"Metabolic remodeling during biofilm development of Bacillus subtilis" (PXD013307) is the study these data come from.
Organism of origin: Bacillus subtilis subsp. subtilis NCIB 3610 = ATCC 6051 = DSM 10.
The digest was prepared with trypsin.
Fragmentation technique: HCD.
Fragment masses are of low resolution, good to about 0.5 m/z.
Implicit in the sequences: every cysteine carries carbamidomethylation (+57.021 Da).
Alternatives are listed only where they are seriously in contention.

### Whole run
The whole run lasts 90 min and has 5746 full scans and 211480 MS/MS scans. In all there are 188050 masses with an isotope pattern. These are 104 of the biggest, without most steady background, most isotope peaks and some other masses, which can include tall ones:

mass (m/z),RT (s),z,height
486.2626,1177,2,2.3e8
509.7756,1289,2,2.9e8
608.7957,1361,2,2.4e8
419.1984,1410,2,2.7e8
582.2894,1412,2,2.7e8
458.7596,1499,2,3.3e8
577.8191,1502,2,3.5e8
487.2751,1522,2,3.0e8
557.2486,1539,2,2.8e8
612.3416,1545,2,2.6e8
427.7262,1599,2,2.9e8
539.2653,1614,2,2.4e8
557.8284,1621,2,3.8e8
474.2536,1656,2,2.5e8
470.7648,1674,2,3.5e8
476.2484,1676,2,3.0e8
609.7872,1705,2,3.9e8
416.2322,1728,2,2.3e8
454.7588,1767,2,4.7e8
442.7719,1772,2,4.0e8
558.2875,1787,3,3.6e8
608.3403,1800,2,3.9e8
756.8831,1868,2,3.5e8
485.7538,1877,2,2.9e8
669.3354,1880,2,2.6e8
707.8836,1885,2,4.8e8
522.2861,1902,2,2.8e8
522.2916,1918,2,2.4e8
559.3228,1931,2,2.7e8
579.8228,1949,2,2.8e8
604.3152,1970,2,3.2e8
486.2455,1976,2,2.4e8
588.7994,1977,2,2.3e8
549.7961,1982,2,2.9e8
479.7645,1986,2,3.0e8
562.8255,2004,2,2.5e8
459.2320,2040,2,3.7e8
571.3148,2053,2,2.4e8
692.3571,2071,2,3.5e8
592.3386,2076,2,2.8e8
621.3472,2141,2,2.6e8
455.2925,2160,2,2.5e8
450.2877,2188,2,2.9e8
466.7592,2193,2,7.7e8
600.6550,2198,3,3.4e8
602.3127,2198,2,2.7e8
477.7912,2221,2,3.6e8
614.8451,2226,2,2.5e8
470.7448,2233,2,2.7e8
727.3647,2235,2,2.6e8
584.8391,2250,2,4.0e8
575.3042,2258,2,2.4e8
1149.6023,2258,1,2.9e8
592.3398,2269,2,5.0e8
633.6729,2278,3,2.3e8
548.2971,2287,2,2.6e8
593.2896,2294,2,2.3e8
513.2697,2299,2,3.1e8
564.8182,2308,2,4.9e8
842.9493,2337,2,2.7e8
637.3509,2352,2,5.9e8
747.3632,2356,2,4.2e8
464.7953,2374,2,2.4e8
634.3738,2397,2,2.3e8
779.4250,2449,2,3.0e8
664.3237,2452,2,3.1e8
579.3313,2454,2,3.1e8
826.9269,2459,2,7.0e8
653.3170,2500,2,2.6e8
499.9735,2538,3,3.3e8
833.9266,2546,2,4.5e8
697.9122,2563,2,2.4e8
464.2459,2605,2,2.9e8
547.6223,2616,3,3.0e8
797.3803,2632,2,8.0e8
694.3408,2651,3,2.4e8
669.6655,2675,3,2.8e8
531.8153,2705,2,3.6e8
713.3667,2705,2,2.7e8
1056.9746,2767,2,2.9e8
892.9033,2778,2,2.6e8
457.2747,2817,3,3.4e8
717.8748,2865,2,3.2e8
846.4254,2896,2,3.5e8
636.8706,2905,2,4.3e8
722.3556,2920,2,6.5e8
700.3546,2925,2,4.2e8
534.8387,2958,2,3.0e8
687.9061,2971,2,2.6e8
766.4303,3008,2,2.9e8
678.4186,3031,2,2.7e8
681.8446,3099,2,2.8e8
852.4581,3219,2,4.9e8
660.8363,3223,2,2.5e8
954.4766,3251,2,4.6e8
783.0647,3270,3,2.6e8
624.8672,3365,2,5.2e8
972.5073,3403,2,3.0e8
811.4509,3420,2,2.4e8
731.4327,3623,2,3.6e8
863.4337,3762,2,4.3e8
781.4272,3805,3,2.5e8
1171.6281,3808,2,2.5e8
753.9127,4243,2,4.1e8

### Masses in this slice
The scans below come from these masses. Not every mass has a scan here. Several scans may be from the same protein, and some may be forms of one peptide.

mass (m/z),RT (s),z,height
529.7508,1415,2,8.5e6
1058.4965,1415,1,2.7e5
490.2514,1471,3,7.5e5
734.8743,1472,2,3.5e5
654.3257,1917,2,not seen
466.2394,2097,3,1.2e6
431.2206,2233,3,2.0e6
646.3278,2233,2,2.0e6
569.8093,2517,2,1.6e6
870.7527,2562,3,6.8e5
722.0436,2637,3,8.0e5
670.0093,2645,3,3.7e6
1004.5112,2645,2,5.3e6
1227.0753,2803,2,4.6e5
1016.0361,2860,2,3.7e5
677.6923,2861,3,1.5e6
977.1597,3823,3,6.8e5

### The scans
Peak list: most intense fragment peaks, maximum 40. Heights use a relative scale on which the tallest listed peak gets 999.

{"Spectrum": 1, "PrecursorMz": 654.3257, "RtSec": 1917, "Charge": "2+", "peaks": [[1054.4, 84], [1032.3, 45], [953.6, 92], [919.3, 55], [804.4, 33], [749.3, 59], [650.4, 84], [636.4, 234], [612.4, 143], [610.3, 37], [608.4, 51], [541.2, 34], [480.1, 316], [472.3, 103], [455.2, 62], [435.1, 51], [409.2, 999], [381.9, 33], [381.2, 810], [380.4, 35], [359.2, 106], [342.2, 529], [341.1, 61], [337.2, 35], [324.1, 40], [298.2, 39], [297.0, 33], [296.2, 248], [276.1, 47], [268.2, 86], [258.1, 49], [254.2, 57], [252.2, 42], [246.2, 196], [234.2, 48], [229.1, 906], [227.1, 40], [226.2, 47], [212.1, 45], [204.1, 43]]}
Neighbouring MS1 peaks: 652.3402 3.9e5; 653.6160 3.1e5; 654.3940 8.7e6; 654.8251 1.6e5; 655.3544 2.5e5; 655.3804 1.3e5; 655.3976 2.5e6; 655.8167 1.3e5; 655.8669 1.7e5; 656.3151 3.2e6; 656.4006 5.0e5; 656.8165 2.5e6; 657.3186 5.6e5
Peaks accounted for:
296.2: b5²⁺
359.2: y5²⁺
749.3: a6
919.3: y7
258.1: b2-H2O
276.1: b2
1032.3: y8
804.4: y6
Plausible peptides:
1. M[+15.9949]KIDSWLNER 90%
Source protein: 8-amino-7-oxononanoate synthase 2 (bioF, P53556)

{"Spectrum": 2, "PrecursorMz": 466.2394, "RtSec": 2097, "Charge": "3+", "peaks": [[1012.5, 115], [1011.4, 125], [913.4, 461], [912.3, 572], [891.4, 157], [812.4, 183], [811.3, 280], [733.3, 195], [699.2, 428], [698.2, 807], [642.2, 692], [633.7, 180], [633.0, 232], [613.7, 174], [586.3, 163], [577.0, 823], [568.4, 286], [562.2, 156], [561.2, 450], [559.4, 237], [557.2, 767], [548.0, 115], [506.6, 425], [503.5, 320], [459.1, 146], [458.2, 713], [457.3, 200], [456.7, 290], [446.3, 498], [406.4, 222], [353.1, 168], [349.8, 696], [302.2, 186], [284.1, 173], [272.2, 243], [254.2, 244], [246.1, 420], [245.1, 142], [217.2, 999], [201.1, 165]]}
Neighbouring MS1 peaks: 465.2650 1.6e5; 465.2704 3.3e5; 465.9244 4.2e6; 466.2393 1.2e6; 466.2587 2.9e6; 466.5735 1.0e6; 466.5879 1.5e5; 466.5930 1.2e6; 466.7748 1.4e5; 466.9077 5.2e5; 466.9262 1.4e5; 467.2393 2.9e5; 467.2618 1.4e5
Peaks accounted for:
217.2: a2
577.0: y10²⁺
458.2: y4
446.3: y8²⁺
503.5: y9²⁺
811.3: b7
406.4: b7²⁺
733.3: y6
812.4: b7 iso1
633.7: y11²⁺
586.3: y5
891.4: y8
459.1: y4 iso1
245.1: b2
Plausible peptides:
1. MIFNGTFKPGER 99%
Source protein: Uncharacterized HTH-type transcriptional regulator YdhC (ydhC, O05494)

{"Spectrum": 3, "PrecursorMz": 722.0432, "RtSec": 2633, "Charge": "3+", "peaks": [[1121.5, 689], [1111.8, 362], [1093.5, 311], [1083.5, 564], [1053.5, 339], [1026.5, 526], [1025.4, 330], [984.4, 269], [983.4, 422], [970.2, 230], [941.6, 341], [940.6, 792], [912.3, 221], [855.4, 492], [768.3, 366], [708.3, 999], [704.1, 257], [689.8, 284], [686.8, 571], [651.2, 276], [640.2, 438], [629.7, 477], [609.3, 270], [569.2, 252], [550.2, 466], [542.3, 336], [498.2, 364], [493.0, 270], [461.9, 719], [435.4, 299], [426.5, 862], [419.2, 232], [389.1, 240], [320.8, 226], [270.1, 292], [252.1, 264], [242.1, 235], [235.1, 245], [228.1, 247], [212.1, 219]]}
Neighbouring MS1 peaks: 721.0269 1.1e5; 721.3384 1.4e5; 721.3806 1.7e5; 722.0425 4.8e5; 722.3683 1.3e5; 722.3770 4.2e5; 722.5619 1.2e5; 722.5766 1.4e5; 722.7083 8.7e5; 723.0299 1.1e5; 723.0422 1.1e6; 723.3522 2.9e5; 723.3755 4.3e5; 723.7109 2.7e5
Peaks accounted for:
708.3: y8
940.6: b9
855.4: y9
550.2: y6
983.4: y10
768.3: b7
498.2: b4
941.6: b9 iso1
1053.5: b10
435.4: b8²⁺
270.1: b2
689.8: y14-H2O²⁺
651.2: y7
493.0: y5
984.4: y10 iso1
252.1: b2-H2O
569.2: b5
389.1: y4-NH3
242.1: a2
320.8: b6²⁺
Plausible peptides:
1. RLIDAAQTALQQFGTGSSGSR 99%
Source protein: 8-amino-7-oxononanoate synthase 2 (bioF, P53556)

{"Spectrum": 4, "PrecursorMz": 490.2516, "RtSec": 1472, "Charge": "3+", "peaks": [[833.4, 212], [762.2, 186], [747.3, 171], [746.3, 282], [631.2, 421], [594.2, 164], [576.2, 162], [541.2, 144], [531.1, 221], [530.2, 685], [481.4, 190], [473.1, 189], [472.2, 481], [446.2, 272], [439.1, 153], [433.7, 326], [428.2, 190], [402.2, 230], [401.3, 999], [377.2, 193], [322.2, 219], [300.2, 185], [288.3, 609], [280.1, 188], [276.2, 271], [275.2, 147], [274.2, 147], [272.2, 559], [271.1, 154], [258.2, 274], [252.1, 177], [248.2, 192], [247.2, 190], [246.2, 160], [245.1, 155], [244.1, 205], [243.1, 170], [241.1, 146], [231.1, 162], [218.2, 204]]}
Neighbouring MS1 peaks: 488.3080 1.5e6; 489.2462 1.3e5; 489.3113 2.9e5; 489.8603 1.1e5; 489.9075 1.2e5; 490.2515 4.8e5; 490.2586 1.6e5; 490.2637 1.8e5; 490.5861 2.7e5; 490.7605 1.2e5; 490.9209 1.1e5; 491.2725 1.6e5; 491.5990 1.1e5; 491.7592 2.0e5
Peaks accounted for:
401.3: y3
530.2: y4
288.3: y2
631.2: y5
746.3: y6
402.2: y3 iso1
531.1: y4 iso1
322.2: b3
247.2: b5²⁺
747.3: y6 iso1
594.2: b6
271.1: y2-NH3
Plausible peptides:
1. AIHNGTEDTEIIR 99%
Source protein: Uncharacterized HTH-type transcriptional regulator YdhC (ydhC, O05494)

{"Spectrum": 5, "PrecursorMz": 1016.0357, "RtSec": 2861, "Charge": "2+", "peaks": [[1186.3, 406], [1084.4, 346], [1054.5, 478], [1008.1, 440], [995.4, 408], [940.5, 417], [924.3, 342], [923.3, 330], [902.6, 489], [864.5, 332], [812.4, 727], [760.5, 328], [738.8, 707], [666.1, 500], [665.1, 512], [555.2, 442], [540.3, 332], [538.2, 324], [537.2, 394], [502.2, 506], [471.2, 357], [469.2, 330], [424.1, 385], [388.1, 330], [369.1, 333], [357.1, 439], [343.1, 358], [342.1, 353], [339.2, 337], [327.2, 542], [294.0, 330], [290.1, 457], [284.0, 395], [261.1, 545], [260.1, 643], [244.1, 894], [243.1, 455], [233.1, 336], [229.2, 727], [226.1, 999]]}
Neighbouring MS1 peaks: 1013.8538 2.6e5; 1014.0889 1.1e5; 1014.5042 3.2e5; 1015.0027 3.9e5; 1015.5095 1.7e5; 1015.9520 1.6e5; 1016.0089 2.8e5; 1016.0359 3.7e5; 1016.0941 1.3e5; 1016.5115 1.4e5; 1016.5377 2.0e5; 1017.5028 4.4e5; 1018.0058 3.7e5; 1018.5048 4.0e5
Peaks accounted for:
229.2: b2
812.4: y6
738.8: y11²⁺
260.1: y2
665.1: y5
502.2: y4
555.2: b5
357.1: b3
940.5: y7
537.2: b5-H2O
339.2: b3-H2O
388.1: y3
Plausible peptides:
1. LDKPTPYYLQFYNQLK 99%
Source protein: Uncharacterized HTH-type transcriptional regulator YdhC (ydhC, O05494)

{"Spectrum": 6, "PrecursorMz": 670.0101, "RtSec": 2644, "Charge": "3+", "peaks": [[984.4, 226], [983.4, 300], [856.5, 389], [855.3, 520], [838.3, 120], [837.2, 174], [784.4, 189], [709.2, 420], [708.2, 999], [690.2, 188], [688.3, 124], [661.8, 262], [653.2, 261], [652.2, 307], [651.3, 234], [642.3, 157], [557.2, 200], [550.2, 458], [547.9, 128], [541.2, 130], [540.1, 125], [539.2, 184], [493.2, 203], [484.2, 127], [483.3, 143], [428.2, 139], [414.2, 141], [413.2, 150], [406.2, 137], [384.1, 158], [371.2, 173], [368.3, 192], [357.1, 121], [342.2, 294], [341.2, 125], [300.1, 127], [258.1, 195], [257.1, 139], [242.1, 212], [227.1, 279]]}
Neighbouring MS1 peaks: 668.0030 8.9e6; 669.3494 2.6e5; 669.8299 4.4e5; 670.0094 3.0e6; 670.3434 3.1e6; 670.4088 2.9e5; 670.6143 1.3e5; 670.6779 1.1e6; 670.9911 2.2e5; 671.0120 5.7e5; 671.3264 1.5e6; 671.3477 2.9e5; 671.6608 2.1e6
Against scan 3, this peptide measures about 156.10 Da lighter. The peaks in common include that scan's y5, y6, y7, y8, y9 and y10. Moved by the same mass: that scan's b4 to 342.2 (b3 here), b5 to 413.2 (b4 here), b9 to 784.4 (b8 here).
Peaks accounted for:
708.2: y8
855.3: y9
550.2: y6
709.2: y8 iso1
983.4: y10
342.2: b3
227.1: b2
651.3: y7
984.4: y10 iso1
493.2: y5
784.4: b8
413.2: b4
483.3: y10-H2O²⁺
428.2: y9²⁺
406.2: y4
Plausible peptides:
1. LIDAAQTALQQFGTGSSGSR 99%
Source protein: 8-amino-7-oxononanoate synthase 2 (bioF, P53556)

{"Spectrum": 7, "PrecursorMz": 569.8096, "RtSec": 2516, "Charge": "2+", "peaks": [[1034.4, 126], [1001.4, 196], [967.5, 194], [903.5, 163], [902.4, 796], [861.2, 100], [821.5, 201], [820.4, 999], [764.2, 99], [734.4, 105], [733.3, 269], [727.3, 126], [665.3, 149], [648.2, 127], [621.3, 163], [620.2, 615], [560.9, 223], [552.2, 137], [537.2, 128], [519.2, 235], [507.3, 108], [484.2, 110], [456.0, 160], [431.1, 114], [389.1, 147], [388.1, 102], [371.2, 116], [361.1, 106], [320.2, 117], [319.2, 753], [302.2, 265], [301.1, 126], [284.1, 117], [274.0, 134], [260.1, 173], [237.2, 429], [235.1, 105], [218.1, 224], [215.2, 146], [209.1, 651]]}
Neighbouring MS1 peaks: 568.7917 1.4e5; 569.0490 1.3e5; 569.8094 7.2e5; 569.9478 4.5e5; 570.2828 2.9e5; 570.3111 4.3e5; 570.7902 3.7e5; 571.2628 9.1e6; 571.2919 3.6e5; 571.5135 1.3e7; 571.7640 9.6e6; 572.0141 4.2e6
Peaks accounted for:
820.4: y8
319.2: y3
620.2: y6 or b6
733.3: y7
519.2: y5 or b5
218.1: y2
560.9: precursor-H2O²⁺
821.5: y8 iso1
967.5: y9
260.1: y5²⁺
389.1: b4-NH3
301.1: b3-H2O
484.2: y9²⁺
734.4: y7 iso1
388.1: b4-H2O
Plausible peptides:
1. NGFSITSLTAK 99%
Source protein: Uncharacterized HTH-type transcriptional regulator YdhC (ydhC, O05494)

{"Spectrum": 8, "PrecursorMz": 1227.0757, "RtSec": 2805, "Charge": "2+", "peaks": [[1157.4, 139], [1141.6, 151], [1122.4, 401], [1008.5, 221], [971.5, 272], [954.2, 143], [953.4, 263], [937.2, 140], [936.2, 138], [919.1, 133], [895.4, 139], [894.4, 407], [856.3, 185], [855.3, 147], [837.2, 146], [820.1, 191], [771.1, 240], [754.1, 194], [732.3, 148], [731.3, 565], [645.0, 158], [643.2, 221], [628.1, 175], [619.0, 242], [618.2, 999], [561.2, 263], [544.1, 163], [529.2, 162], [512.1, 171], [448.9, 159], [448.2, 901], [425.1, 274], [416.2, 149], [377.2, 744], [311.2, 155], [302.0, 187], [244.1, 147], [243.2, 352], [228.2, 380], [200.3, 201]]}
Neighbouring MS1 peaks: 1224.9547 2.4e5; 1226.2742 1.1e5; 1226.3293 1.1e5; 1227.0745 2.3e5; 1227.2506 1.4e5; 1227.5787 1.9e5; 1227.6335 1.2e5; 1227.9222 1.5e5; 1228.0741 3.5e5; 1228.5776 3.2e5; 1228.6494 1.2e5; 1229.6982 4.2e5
Peaks accounted for:
618.2: y6
448.2: y4
377.2: y3
731.3: y7
894.4: y8
1122.4: y10
228.2: b2
971.5: b9
953.4: b9-H2O
561.2: y5
619.0: y6 iso1
771.1: b7
1008.5: y9
643.2: b6
754.1: b7-NH3
512.1: b5-NH3
529.2: b5
732.3: y7 iso1
855.3: b8-NH3
954.2: b9-H2O iso1
1157.4: b10
895.4: y8 iso1
Plausible peptides:
1. NIDGENQTVWSSNNYLGLASDR 99%
Source protein: 8-amino-7-oxononanoate synthase 2 (bioF, P53556)

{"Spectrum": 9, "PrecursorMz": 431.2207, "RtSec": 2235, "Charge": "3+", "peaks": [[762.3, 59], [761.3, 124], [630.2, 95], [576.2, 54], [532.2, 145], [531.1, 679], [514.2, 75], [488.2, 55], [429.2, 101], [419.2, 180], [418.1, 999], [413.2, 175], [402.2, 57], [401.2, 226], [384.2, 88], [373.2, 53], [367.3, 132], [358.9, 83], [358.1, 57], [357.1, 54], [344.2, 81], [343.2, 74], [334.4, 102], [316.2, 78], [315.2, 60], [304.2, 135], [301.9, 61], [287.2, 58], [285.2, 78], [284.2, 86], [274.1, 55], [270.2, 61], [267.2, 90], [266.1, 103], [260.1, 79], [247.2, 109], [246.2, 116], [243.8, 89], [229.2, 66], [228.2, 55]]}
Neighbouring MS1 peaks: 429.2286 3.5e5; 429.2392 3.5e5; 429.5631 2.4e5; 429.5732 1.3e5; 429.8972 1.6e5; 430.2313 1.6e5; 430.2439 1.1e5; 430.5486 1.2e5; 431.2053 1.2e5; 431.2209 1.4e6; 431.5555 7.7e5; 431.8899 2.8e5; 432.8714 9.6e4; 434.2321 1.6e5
Peaks accounted for:
418.1: y3
531.1: y4
401.2: y3-NH3
419.2: y3 iso1
532.2: y4 iso1
304.2: y2
761.3: b6
266.1: y4²⁺
429.2: b7-NH3²⁺ or b7-H2O²⁺
260.1: b2
514.2: y4-NH3
762.3: b6 iso1
402.2: y3-NH3 iso1
488.2: b4
373.2: b3
Plausible peptides:
1. MKIDSWLNER 99%
Source protein: 8-amino-7-oxononanoate synthase 2 (bioF, P53556)

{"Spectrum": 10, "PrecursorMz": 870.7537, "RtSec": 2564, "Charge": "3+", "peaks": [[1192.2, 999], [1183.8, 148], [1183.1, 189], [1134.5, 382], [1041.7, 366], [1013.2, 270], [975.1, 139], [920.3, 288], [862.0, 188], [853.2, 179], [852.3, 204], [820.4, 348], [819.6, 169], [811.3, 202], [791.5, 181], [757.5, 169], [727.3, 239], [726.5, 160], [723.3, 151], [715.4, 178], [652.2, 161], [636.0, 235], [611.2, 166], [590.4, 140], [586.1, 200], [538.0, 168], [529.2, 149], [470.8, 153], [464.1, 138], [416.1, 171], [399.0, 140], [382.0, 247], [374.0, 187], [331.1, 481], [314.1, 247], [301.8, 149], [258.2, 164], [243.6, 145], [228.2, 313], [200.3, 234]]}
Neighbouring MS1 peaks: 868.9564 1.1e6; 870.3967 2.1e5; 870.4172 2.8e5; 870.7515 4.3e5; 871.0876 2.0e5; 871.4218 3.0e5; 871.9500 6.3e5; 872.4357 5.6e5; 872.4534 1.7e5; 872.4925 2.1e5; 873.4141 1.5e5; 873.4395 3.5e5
Peaks accounted for:
1192.2: y21²⁺
331.1: y2
1134.5: y20²⁺
1041.7: y18²⁺
820.4: y14²⁺
228.2: b2
920.3: y16²⁺
382.0: b4-H2O
727.3: y13²⁺
1183.1: y21-H2O²⁺
723.3: b13²⁺
529.2: b5
Plausible peptides:
1. NIDGENQTVWSSNN[+0.9840]YLGLASDRR 45%
2. NIDGENQTVWSSN[+0.9840]NYLGLASDRR 40%
Source protein: 8-amino-7-oxononanoate synthase 2 (bioF, P53556)

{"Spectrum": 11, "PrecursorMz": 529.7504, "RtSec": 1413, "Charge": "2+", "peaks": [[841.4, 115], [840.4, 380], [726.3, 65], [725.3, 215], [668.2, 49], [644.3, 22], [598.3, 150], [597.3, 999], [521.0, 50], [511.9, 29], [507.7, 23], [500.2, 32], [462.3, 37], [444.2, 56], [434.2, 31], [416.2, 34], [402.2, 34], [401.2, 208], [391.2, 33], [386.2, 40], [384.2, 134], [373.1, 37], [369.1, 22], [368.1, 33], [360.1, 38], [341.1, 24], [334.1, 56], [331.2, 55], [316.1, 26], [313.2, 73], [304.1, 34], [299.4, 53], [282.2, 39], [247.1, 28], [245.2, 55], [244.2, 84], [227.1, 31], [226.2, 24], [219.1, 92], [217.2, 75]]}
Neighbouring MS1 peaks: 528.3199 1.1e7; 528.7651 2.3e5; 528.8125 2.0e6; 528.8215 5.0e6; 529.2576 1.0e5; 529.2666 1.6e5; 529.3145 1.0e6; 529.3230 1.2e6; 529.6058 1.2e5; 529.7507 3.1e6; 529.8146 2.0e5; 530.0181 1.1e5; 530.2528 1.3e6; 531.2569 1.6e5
Peaks accounted for:
597.3: y5
840.4: y8
725.3: y7
401.2: y3
598.3: y5 iso1
384.2: y3-NH3
841.4: y8 iso1
219.1: b2
726.3: y7 iso1
334.1: b3
444.2: b5-H2O
668.2: y6
373.1: b4-H2O
304.1: y2
402.2: y3 iso1
391.2: b4
500.2: y4
316.1: b3-H2O
Plausible peptides:
1. SMDGAPVPER 99%
Source protein: 8-amino-7-oxononanoate synthase 2 (bioF, P53556)

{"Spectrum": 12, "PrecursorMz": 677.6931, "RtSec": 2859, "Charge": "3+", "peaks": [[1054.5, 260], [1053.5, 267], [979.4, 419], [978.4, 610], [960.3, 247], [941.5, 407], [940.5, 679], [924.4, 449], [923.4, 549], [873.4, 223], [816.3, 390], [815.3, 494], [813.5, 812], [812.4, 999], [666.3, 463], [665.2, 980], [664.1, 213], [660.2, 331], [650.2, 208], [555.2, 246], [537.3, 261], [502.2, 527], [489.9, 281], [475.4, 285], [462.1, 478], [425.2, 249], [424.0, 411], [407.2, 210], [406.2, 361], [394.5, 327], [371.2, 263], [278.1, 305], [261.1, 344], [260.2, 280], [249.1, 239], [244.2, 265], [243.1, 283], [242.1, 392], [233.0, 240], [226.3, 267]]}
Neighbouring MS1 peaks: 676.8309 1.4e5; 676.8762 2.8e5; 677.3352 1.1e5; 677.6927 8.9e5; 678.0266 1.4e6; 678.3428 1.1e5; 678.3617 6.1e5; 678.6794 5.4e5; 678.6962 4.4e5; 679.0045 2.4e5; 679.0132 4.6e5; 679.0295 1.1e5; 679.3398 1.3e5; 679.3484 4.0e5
The same neutral mass as scan 5, in a different charge state and at about the same time. Recurring here: scan 5's b5, y2, y4, y5, y6 and y7.
Peaks accounted for:
812.4: y6
665.2: y5
940.5: y7
978.4: b8
502.2: y4
815.3: b7
666.3: y5 iso1
979.4: b8 iso1
941.5: y7 iso1
242.1: y2-H2O
278.1: b5²⁺
489.9: b8²⁺
260.2: y2
1053.5: y8
371.2: y3-NH3
537.3: b5-H2O or b9-H2O²⁺
555.2: b5
Plausible peptides:
1. LDKPTPYYLQFYNQLK 99%
Source protein: Uncharacterized HTH-type transcriptional regulator YdhC (ydhC, O05494)

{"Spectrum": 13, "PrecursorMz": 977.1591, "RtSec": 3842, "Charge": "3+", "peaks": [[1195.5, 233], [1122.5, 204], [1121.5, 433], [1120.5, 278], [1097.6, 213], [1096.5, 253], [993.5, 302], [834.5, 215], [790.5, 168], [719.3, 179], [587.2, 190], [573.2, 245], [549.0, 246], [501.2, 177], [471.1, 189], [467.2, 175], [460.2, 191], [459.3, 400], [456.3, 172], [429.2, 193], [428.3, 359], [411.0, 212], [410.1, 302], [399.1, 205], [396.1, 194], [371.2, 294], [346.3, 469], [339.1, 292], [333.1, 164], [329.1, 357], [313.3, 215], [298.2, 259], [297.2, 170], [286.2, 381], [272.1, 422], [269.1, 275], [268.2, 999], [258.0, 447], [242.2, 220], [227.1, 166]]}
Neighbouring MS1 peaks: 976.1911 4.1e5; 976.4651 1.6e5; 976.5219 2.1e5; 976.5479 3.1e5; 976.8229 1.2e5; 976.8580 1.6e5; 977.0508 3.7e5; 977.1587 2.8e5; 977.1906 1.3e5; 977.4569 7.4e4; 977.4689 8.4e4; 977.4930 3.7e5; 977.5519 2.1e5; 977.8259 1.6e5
Peaks accounted for: no ion series assigned
Plausible peptides: no peptide assigned

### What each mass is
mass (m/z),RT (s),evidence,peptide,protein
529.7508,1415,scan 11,SMDGAPVPER,bioF
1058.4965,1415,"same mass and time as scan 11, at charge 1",SMDGAPVPER,bioF
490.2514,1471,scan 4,AIHNGTEDTEIIR,ydhC
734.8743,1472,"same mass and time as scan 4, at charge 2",AIHNGTEDTEIIR,ydhC
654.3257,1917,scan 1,M[+15.9949]KIDSWLNER,bioF
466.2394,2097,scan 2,MIFNGTFKPGER,ydhC
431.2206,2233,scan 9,MKIDSWLNER,bioF
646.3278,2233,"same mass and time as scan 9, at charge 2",MKIDSWLNER,bioF
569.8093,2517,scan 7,NGFSITSLTAK,ydhC
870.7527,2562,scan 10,NIDGENQTVWSSNN[+0.9840]YLGLASDRR (uncertain),bioF
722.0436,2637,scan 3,RLIDAAQTALQQFGTGSSGSR,bioF
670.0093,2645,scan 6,LIDAAQTALQQFGTGSSGSR,bioF
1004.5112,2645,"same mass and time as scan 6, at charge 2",LIDAAQTALQQFGTGSSGSR,bioF
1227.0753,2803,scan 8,NIDGENQTVWSSNNYLGLASDR,bioF
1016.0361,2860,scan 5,LDKPTPYYLQFYNQLK,ydhC
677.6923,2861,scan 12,LDKPTPYYLQFYNQLK,ydhC
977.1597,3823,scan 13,unknown,-

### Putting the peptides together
- Scans 1, 3, 6, 8, 9, 10 and 11: 6 peptides of 8-amino-7-oxononanoate synthase 2 (bioF, P53556). These scans cover residues 1-10 and 25-77 of its 389 residues.
- Scans 2, 4, 5, 7 and 12: 4 peptides of Uncharacterized HTH-type transcriptional regulator YdhC (ydhC, O05494). These scans cover residues 6-21, 23-34, 70-80 and 122-134 of its 224 residues.